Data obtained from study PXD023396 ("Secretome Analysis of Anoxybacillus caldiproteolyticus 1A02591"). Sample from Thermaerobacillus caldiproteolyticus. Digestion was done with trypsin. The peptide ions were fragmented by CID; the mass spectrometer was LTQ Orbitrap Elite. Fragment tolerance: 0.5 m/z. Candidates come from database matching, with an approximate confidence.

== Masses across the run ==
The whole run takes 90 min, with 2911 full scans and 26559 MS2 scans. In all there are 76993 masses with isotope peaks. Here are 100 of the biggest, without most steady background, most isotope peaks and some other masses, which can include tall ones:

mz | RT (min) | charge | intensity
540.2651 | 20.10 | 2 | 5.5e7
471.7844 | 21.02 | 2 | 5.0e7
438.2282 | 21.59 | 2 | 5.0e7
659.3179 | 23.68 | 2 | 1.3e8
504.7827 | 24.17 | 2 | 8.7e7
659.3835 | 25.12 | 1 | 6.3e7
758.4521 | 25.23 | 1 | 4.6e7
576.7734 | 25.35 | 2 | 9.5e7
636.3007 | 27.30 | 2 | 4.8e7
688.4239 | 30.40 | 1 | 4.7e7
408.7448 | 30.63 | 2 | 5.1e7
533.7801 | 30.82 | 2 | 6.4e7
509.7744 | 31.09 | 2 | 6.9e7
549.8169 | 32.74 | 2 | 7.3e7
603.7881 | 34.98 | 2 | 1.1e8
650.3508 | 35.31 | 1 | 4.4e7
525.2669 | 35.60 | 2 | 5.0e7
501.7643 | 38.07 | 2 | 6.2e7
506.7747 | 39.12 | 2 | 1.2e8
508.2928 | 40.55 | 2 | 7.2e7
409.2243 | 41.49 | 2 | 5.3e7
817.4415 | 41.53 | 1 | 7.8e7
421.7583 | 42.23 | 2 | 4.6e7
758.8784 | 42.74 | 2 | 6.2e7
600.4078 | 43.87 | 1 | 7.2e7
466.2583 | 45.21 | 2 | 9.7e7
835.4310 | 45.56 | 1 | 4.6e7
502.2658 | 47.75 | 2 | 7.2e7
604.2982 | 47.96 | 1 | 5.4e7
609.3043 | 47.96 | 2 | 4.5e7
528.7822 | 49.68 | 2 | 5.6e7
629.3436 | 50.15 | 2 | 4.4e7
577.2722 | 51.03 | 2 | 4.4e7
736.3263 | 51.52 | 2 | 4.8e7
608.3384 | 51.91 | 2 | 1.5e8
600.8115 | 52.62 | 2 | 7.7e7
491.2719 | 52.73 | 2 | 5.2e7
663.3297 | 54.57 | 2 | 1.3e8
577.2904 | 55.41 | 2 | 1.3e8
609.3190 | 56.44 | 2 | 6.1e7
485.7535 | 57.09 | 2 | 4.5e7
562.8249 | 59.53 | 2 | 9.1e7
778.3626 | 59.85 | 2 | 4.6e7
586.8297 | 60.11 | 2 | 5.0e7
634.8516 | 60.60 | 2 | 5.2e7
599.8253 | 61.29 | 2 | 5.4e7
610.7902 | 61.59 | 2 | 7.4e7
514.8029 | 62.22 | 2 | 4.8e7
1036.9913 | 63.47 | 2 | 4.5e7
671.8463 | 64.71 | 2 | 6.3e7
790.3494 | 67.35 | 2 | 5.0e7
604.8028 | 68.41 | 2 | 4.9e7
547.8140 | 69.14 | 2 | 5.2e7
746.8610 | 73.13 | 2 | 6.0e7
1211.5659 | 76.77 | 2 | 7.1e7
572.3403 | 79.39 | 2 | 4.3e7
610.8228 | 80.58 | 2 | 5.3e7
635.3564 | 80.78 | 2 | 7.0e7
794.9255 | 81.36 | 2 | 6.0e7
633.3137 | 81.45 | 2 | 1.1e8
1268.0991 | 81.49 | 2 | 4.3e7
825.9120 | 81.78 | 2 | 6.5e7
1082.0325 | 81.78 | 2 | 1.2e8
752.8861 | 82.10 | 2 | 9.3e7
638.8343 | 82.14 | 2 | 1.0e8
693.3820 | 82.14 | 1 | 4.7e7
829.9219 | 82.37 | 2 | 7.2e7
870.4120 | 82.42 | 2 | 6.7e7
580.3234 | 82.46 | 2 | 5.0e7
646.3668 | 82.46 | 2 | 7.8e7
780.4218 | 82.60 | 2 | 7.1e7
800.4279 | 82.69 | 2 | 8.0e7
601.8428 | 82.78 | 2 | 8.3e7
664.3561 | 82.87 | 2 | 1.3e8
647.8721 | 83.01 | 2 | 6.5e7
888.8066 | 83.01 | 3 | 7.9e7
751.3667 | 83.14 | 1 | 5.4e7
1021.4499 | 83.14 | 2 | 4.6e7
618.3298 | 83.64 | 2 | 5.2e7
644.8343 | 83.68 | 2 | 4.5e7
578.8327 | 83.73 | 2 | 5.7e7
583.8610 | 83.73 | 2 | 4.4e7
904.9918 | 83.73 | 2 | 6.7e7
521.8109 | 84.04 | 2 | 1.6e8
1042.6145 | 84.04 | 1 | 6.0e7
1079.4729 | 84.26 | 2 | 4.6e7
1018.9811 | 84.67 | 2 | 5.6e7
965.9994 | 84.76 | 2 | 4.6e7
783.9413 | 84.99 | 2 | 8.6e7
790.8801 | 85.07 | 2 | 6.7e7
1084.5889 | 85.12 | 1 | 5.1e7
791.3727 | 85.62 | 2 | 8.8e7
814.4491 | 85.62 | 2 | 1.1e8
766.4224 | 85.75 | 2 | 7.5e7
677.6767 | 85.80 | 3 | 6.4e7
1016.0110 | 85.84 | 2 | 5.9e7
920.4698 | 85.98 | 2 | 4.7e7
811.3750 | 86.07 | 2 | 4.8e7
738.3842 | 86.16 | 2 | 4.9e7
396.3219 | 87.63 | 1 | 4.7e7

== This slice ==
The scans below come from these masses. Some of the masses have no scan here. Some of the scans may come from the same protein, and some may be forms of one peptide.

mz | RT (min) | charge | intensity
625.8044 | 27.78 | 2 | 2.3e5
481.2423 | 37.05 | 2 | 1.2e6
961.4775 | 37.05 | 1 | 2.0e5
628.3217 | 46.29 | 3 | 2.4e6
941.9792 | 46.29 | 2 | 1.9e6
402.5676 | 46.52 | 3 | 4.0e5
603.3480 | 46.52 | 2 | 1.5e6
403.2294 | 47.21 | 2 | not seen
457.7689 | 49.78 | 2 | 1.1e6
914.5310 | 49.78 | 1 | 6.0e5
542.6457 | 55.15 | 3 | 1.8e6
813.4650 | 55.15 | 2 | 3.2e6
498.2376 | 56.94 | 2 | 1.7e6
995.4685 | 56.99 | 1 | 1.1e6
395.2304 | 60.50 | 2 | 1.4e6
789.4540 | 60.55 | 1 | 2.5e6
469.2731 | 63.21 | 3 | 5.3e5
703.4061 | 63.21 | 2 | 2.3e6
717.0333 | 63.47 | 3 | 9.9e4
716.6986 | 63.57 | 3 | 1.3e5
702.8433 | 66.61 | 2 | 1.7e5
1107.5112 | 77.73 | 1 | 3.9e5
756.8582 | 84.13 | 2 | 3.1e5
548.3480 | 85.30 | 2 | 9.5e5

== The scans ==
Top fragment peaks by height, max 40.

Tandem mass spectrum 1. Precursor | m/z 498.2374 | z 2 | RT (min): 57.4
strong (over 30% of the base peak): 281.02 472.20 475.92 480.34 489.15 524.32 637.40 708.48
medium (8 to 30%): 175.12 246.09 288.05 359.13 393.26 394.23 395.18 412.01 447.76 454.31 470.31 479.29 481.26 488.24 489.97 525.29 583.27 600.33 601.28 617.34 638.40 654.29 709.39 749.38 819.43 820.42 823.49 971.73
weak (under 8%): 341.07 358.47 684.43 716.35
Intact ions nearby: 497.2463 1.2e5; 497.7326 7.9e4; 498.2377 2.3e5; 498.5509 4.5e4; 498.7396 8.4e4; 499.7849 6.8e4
Peak labels:
ion	m/z
y3	395.18
y4	524.32
y5	637.40
y6	708.48
y7	823.49
b3	288.05
b4	359.13
b5	472.20
b6	601.28
b4-18	341.07
b5-18	454.31
b6-18	583.27
b7-18	684.43
p-18^2	489.15
y4 isotope	525.29
y5 isotope	638.40
y6 isotope	709.39
Proposed peptides:
1. DGDALETFK (very strong)

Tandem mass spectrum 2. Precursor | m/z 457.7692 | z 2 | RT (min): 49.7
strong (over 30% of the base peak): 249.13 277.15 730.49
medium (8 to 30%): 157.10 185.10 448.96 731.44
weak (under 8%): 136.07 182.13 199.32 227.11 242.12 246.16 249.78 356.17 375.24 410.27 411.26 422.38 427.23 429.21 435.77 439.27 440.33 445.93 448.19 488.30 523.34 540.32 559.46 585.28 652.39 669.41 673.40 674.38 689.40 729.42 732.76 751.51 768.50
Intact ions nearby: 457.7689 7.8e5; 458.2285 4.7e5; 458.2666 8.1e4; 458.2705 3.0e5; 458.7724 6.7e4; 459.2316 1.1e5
Peak labels:
ion	m/z
y2	246.16
y3	375.24
y4	488.30
y5	559.46
y6	673.40
y7	730.49
y8^2	422.38
b2	185.10
b3	242.12
b4	356.17
b5	427.23
b6	540.32
b7	669.41
b8	768.50
b5-17	410.27
b7-17	652.39
b8-17	751.51
a2	157.10
p-18^2	448.96
y6 isotope	674.38
y7 isotope	731.44
Proposed peptides:
1. AIGNALEVK (very strong)

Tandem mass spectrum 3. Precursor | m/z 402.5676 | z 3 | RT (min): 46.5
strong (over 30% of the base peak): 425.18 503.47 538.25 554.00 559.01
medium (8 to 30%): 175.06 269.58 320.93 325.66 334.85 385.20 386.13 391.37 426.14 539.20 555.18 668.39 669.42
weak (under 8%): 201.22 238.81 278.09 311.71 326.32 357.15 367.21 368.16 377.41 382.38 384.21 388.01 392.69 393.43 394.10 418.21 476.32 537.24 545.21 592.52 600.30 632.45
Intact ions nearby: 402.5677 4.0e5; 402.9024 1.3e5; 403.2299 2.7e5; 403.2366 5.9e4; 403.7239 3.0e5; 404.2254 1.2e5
Peak labels:
ion	m/z
y3	425.18
y4	538.25
y8^2	503.47
y9^2	554.00
b2	201.22
b3	357.15
b5^2	278.09
b6	668.39
b6^2	334.85
b7^2	391.37
b5-18	537.24
y3 isotope	426.14
y4 isotope	539.20
b6 isotope	669.42
Proposed peptides:
1. VTRPTLIYDK (very strong)

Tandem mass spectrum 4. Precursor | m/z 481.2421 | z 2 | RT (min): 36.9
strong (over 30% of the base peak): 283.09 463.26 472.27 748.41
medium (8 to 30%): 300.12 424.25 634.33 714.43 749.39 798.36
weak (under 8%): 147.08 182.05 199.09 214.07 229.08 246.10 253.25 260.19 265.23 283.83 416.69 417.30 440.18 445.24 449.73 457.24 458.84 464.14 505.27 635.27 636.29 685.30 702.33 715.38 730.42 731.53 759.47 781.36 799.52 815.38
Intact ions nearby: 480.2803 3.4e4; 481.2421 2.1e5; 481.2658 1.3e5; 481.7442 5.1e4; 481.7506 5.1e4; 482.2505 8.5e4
Peak labels:
ion	m/z
y1	147.08
y2	260.19
y4	505.27
y4^2	253.25
y5	634.33
y6	748.41
y7^2	424.25
b3	214.07
b5	457.24
b7	702.33
b8	815.38
y6-18	730.42
b5-17	440.18
b7-17	685.30
b8-17	798.36
a4	300.12
p-18^2	472.27
y5 isotope	635.27
y6 isotope	749.39
b8-17 isotope	799.52
Proposed peptides:
1. GGVNENMIK (very strong)

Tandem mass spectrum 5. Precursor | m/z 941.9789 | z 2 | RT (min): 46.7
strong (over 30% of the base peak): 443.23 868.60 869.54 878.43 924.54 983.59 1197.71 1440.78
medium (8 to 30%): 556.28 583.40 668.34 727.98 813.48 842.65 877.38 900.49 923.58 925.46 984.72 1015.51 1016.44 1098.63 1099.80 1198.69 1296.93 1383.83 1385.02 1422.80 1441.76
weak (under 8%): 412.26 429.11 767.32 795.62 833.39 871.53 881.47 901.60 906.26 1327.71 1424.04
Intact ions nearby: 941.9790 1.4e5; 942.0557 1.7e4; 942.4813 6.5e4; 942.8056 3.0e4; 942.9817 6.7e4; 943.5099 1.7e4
Peak labels:
ion	m/z
y4	443.23
y5	556.28
y8	868.60
y9	983.59
y10	1098.63
y11	1197.71
y12	1296.93
y13	1383.83
y14^2	727.98
y17^2	842.65
b5	429.11
b10	900.49
b11	1015.51
b14	1327.71
b15	1440.78
b5-17	412.26
b8-18	668.34
b9-18	767.32
b15-18	1422.80
y8 isotope	869.54
b10 isotope	901.60
y9 isotope	984.72
b11 isotope	1016.44
y10 isotope	1099.80
y11 isotope	1198.69
y13 isotope	1385.02
b15 isotope	1441.76
Proposed peptides:
1. AQGGDASVVDDPSKLPQAK (very strong)

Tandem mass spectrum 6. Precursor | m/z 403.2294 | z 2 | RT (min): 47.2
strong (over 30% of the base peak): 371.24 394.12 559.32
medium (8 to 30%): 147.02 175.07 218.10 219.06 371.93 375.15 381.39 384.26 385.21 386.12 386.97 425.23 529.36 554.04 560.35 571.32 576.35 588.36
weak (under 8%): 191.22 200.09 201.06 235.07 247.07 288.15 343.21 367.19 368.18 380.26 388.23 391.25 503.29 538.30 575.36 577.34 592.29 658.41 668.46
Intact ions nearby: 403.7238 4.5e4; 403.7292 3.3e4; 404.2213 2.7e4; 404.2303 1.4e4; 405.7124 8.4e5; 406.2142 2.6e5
Peak labels:
ion	m/z
y1	147.02
y2	218.10
y5	559.32
y6	658.41
b2	247.07
b5	588.36
y2-18	200.09
a2	219.06
p-18^2	394.12
y5 isotope	560.35
Proposed peptides:
1. M(ox)VDLIAK (strong)

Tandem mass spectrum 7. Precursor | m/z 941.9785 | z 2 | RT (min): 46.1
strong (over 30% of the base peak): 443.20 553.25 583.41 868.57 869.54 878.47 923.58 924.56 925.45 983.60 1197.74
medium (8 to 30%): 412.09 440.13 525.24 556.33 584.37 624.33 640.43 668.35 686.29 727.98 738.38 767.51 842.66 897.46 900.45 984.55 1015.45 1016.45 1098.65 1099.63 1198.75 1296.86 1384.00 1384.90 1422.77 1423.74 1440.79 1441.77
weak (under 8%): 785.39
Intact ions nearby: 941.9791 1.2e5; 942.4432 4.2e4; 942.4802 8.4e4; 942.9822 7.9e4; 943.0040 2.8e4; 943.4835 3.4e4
The same precursor as scan 5. Recurring here: scan 5's y5, y8, y9, y10, y11, y12, y14^2 and y17^2.
Peak labels:
ion	m/z
y4	443.20
y5	556.33
y8	868.57
y9	983.60
y10	1098.65
y11	1197.74
y12	1296.86
y14^2	727.98
y17^2	842.66
b8	686.29
b9	785.39
b10	900.45
b11	1015.45
b15	1440.79
y18-18^2	897.46
b5-17	412.09
b8-18	668.35
b9-18	767.51
b15-18	1422.77
y8 isotope	869.54
y9 isotope	984.55
b11 isotope	1016.45
y10 isotope	1099.63
y11 isotope	1198.75
b15 isotope	1441.77
Proposed peptides:
1. AQGGDASVVDDPSKLPQAK (very strong)

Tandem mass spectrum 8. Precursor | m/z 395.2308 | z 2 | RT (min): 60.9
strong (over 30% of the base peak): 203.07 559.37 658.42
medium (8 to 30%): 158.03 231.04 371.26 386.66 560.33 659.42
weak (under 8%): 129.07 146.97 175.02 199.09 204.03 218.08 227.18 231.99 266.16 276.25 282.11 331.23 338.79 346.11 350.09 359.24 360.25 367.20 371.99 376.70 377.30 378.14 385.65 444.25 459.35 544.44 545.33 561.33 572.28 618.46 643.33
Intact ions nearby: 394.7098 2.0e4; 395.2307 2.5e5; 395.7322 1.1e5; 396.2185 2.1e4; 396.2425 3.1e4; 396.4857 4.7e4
Against scan 6, this peptide measures about 16.00 Da lighter. The peaks in common include that scan's y2, y5 and y6. Shifted by that mass: that scan's b2 to 231.04, b5 to 572.28.
Peak labels:
ion	m/z
y2	218.08
y3	331.23
y4	444.25
y5	559.37
y6	658.42
b2	231.04
b3	346.11
b5	572.28
b6	643.33
a2	203.07
y5 isotope	560.33
y6 isotope	659.42
Proposed peptides:
1. MVDLIAK (very strong)

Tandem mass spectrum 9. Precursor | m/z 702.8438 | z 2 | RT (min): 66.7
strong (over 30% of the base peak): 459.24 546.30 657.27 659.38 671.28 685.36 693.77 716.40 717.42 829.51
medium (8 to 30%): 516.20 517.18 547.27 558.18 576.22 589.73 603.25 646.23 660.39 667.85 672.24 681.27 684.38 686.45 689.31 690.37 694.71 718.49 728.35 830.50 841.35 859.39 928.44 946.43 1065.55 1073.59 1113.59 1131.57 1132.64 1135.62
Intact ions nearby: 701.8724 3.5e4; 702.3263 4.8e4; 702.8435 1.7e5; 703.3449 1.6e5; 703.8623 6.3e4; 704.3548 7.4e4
Peak labels:
ion	m/z
y4	459.24
y5	546.30
y6	659.38
y7	716.40
y8	829.51
y10	1073.59
b5	576.22
b6	689.31
b8	859.39
b9	946.43
b11	1131.57
b5-18	558.18
b6-18	671.28
b7-18	728.35
b8-18	841.35
b9-18	928.44
b11-18	1113.59
p-18^2	693.77
y5 isotope	547.27
y6 isotope	660.39
b6-18 isotope	672.24
b6 isotope	690.37
y7 isotope	717.42
y8 isotope	830.50
b11 isotope	1132.64
Proposed peptides:
1. EAMDEIGLSGQVR (very strong)

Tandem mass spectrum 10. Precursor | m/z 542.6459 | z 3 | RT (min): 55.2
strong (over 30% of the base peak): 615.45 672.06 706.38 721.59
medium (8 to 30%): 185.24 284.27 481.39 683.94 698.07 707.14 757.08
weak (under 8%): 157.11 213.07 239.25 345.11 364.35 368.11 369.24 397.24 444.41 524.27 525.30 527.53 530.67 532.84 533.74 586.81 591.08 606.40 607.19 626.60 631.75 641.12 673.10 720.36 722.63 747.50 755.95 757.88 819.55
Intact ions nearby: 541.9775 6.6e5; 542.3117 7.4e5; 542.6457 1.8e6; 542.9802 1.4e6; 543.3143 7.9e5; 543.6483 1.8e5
Peak labels:
ion	m/z
y12^2	615.45
y13^2	672.06
y14^2	721.59
y14^3	481.39
y15^2	757.08
b2	185.24
b3	284.27
b4	397.24
Proposed peptides:
1. IAVIGQTGNLTPADKK (strong)

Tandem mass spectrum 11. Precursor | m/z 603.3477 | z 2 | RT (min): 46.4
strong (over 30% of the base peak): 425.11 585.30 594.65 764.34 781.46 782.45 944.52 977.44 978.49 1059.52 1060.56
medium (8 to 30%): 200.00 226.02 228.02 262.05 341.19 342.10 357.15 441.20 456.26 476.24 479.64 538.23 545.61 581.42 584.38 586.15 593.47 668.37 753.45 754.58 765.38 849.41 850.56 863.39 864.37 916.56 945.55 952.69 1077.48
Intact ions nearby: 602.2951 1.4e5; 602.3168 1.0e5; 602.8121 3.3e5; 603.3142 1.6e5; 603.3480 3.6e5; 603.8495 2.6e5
Same neutral mass as scan 3, in a different charge state and at about the same time. The peaks in common include that scan's b3, b6, y3 and y4.
Peak labels:
ion	m/z
y2	262.05
y3	425.11
y4	538.23
y7	849.41
b3	357.15
b6	668.37
b7	781.46
b8	944.52
b9	1059.52
a7	753.45
p-18^2	594.65
b7 isotope	782.45
y7 isotope	850.56
b8 isotope	945.55
b9 isotope	1060.56
Proposed peptides:
1. VTRPTLIYDK (very strong)

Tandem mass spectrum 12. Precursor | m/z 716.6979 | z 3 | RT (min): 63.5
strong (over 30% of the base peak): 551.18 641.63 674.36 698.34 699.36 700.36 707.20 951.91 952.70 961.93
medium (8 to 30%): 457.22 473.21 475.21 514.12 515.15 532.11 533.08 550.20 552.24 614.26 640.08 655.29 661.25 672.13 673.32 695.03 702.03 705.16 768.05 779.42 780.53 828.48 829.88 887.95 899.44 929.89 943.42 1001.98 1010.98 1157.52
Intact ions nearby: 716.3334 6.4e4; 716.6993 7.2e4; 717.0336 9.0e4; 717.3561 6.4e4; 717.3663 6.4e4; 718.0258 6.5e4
Peak labels:
ion	m/z
y10	1157.52
y11^2	661.25
y13^2	768.05
y17^3	655.29
y18^2	1010.98
y18^3	674.36
b5	515.15
b6	614.26
b8	828.48
b14^2	780.53
b15^2	829.88
b17^2	951.91
b7-17	698.34
Proposed peptides:
1. KGESLVTIYSNTEHVDEVK (very strong)

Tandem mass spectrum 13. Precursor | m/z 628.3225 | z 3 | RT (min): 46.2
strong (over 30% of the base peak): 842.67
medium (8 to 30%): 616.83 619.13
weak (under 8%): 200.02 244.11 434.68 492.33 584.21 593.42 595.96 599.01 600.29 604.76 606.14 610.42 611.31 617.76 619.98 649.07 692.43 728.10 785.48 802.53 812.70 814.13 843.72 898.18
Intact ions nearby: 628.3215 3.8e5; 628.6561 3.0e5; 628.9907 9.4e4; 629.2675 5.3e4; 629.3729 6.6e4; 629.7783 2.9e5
Peak labels:
ion	m/z
y9^2	492.33
y13^2	692.43
y14^2	728.10
y16^2	814.13
y17^2	842.67
y18^3	604.76
b2	200.02
Proposed peptides:
1. AQGGDASVVDDPSKLPQAK (very strong)

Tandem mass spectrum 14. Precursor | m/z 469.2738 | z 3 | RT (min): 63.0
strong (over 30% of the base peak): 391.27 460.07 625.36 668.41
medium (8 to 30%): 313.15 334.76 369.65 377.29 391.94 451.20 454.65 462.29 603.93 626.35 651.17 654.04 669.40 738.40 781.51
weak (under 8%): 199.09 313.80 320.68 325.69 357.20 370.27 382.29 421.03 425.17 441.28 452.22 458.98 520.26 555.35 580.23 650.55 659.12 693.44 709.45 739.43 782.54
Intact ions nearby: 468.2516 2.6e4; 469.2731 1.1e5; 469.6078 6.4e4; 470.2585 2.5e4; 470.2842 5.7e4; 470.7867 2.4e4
Against scan 3, the neutral mass is about 200.12 Da heavier. Shared peaks include scan 3's b3, b6, b6^2 and b7^2. Moved by the same mass, divided by the ion's charge: that scan's y3 to 625.36 (y5 here), y4 to 738.40 (y6 here), y9^2 to 654.04 (y11^2 here).
Peak labels:
ion	m/z
y4	462.29
y5	625.36
y5^2	313.15
y6	738.40
y6^2	369.65
y11^2	654.04
b3	357.20
b5	555.35
b6	668.41
b6^2	334.76
b7	781.51
b7^2	391.27
b11^2	651.17
b6-18^2	325.69
b7-18^2	382.29
y5 isotope	626.35
b6 isotope	669.40
y6 isotope	739.43
b7 isotope	782.54
Proposed peptides:
1. VTRPTLIYDKIS (very strong)

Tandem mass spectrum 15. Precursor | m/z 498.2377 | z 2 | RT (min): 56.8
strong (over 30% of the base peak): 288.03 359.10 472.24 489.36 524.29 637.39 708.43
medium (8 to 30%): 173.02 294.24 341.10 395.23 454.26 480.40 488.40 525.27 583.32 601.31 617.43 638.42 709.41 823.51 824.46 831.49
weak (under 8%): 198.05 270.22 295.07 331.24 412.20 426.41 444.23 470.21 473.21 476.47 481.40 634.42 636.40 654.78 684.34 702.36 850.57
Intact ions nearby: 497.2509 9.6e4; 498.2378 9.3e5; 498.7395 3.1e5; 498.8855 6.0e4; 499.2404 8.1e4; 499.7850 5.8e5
The same precursor as scan 1. Shared peaks include that scan's b4, b5, b6, y3, y4, y5, y6 and y7.
Peak labels:
ion	m/z
y2	294.24
y3	395.23
y4	524.29
y5	637.39
y6	708.43
y7	823.51
y7^2	412.20
b2	173.02
b3	288.03
b4	359.10
b5	472.24
b6	601.31
b7	702.36
b3-18	270.22
b4-18	341.10
b5-18	454.26
b6-18	583.32
b7-18	684.34
a4	331.24
a5	444.23
p-18^2	489.36
b5 isotope	473.21
y4 isotope	525.27
y5 isotope	638.42
y6 isotope	709.41
y7 isotope	824.46
Proposed peptides:
1. DGDALETFK (very strong)

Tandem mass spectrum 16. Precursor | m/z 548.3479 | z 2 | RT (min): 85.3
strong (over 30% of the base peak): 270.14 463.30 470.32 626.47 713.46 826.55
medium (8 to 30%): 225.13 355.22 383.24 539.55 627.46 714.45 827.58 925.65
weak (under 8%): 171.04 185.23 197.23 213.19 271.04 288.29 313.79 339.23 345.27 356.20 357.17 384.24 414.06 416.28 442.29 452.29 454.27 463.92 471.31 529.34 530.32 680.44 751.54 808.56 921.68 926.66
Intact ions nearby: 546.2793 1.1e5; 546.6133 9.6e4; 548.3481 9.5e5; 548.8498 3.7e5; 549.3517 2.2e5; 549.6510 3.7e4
Peak labels:
ion	m/z
y2	288.29
y3	345.27
y4	416.28
y5	529.34
y6	626.47
y6^2	313.79
y7	713.46
y7^2	357.17
y8	826.55
y9	925.65
y9^2	463.30
b2	171.04
b3	270.14
b4	383.24
b5	470.32
b7	680.44
b8	751.54
b10	921.68
b5-18	452.29
a4	355.22
a5	442.29
p-18^2	539.55
b4 isotope	384.24
b5 isotope	471.31
y6 isotope	627.46
y7 isotope	714.45
y8 isotope	827.58
y9 isotope	926.66
Proposed peptides:
1. GIVISPIAGLR (very strong)

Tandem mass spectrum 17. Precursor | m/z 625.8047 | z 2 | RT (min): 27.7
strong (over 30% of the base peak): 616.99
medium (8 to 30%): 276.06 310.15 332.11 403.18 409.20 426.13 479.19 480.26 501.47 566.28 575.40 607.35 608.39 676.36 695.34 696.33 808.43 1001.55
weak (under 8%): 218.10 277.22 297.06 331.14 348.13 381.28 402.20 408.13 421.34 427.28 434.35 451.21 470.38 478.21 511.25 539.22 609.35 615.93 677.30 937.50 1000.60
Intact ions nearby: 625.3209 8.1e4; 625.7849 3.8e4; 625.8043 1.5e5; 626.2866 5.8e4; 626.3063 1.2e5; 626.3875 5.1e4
Peak labels:
ion	m/z
y2	310.15
y4	566.28
y5	695.34
y5^2	348.13
y6	808.43
y7	937.50
y3-17	421.34
b3-17	297.06
b4-17	426.13
b5-17	539.22
p-18^2	616.99
b4-17 isotope	427.28
y5 isotope	696.33
Proposed peptides:
1. QGQEIEQQYK (strong)

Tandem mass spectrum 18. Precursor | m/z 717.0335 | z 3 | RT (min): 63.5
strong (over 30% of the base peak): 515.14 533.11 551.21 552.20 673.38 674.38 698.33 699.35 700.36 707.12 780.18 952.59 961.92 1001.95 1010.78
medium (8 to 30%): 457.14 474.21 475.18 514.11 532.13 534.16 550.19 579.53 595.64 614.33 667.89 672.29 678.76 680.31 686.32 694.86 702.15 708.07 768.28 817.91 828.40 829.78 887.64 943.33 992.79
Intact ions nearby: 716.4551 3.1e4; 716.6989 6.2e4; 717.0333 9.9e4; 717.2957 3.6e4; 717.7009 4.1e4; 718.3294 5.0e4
Peak labels:
ion	m/z
y10^2	579.53
y13^2	768.28
y14^2	817.91
y18^2	1010.78
y18^3	674.38
b5	515.14
b6	614.33
b8	828.40
b14^2	780.18
b15^2	829.78
b16^2	887.64
b18^2	1001.95
Proposed peptides:
1. KGESLVTIYSNTEHVDEVK at M+1 (very strong)

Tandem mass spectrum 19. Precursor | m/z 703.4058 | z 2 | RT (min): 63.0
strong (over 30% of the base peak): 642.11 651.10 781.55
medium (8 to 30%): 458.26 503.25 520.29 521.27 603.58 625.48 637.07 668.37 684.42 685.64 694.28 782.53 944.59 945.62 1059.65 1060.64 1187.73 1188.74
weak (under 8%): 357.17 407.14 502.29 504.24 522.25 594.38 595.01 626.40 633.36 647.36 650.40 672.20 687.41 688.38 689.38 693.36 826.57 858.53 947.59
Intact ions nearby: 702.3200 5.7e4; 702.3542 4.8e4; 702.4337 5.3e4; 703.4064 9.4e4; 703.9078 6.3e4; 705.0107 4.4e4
The same neutral mass as scan 14, at another charge and at about the same time. Recurring here: that scan's b3, b6, b7, b11^2 and y5.
Peak labels:
ion	m/z
y5	625.48
y10^2	603.58
b3	357.17
b6	668.37
b7	781.55
b8	944.59
b9	1059.65
b10	1187.73
b11^2	651.10
b6-18	650.40
b11-18^2	642.11
p-18^2	694.28
b7 isotope	782.53
b8 isotope	945.62
b9 isotope	1060.64
Proposed peptides:
1. VTRPTLIYDKIS (very strong)

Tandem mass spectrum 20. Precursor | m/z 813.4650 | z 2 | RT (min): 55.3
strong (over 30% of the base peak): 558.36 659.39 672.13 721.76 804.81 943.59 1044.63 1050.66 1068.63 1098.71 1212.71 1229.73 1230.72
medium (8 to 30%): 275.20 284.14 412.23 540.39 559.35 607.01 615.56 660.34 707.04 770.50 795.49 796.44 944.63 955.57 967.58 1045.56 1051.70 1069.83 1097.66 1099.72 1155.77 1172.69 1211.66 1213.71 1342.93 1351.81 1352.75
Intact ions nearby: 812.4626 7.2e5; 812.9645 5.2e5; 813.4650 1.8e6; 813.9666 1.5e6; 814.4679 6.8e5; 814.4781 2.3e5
Same neutral mass as scan 10, in a different charge state and at about the same time. The peaks in common include that scan's b3, y12^2, y13^2 and y14^2.
Peak labels:
ion	m/z
y2	275.20
y5	558.36
y6	659.39
y9	943.59
y10	1044.63
y11	1172.69
y12	1229.73
y12^2	615.56
y13	1342.93
y13^2	672.13
y14^2	721.76
b3	284.14
b10	967.58
b11	1068.63
b14	1351.81
y5-18	540.39
y12-18	1211.66
y12-17	1212.71
b11-18	1050.66
p-18^2	804.81
y5 isotope	559.35
y6 isotope	660.34
y9 isotope	944.63
y10 isotope	1045.56
b11-18 isotope	1051.70
b11 isotope	1069.83
y12-17 isotope	1213.71
y12 isotope	1230.72
b14 isotope	1352.75
Proposed peptides:
1. IAVIGQTGNLTPADKK (very strong)

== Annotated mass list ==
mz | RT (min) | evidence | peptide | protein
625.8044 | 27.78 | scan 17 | QGQEIEQQYK | mfd
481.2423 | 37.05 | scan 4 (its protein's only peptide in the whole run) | GGVNENMIK | RNA-binding protein (A0A7V9Z3X2) (rests on one peptide)
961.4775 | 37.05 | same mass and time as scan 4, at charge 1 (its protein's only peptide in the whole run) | GGVNENMIK | RNA-binding protein (A0A7V9Z3X2) (rests on one peptide)
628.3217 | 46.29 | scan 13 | AQGGDASVVDDPSKLPQAK | Pyrimidine-nucleoside phosphorylase (A0A7W0BYR0)
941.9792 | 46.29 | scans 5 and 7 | AQGGDASVVDDPSKLPQAK | Pyrimidine-nucleoside phosphorylase (A0A7W0BYR0)
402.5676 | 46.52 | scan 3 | VTRPTLIYDK | Pyrimidine-nucleoside phosphorylase (A0A7W0BYR0)
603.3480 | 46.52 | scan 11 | VTRPTLIYDK | Pyrimidine-nucleoside phosphorylase (A0A7W0BYR0)
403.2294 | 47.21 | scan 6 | M(ox)VDLIAK | Pyrimidine-nucleoside phosphorylase (A0A7W0BYR0)
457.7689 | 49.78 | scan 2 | AIGNALEVK | Pyrimidine-nucleoside phosphorylase (A0A7W0BYR0)
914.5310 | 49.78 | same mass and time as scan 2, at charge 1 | AIGNALEVK | Pyrimidine-nucleoside phosphorylase (A0A7W0BYR0)
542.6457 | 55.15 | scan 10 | IAVIGQTGNLTPADKK | Pyrimidine-nucleoside phosphorylase (A0A7W0BYR0)
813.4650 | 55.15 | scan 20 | IAVIGQTGNLTPADKK | Pyrimidine-nucleoside phosphorylase (A0A7W0BYR0)
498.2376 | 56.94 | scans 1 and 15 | DGDALETFK | Pyrimidine-nucleoside phosphorylase (A0A7W0BYR0)
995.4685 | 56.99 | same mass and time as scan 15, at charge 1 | DGDALETFK | Pyrimidine-nucleoside phosphorylase (A0A7W0BYR0)
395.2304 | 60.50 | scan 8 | MVDLIAK | Pyrimidine-nucleoside phosphorylase (A0A7W0BYR0)
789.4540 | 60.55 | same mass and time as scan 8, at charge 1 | MVDLIAK | Pyrimidine-nucleoside phosphorylase (A0A7W0BYR0)
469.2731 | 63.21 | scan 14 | VTRPTLIYDKIS | Pyrimidine-nucleoside phosphorylase (A0A7W0BYR0)
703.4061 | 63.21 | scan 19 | VTRPTLIYDKIS | Pyrimidine-nucleoside phosphorylase (A0A7W0BYR0)
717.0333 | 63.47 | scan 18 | KGESLVTIYSNTEHVDEVK at M+1 | Pyrimidine-nucleoside phosphorylase (A0A7W0BYR0)
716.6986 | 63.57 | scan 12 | KGESLVTIYSNTEHVDEVK | Pyrimidine-nucleoside phosphorylase (A0A7W0BYR0)
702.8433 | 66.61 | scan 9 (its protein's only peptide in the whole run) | EAMDEIGLSGQVR | Hemoglobin (A0A7V9Z6H5) (or a close relative) (rests on one peptide)
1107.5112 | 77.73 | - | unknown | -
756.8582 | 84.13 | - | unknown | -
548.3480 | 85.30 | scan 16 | GIVISPIAGLR | mfd

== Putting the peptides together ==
- Scans 1, 2, 3, 5, 6, 7, 8, 10, 11, 12, 13, 14, 15, 18, 19 and 20: 8 peptides of Pyrimidine-nucleoside phosphorylase (HNR31_000076, A0A7W0BYR0, Thermaerobacillus caldiproteolyticus). These scans cover residues 3-9, 148-163, 246-254, 302-310, 315-333, 390-408 and 422-433 of its 433 residues.
- Scans 16 and 17: 2 peptides of Transcription-repair-coupling factor (mfd, A0A7V9Z9U1, Thermaerobacillus caldiproteolyticus). These scans cover residues 116-126 and 276-285 of its 1177 residues.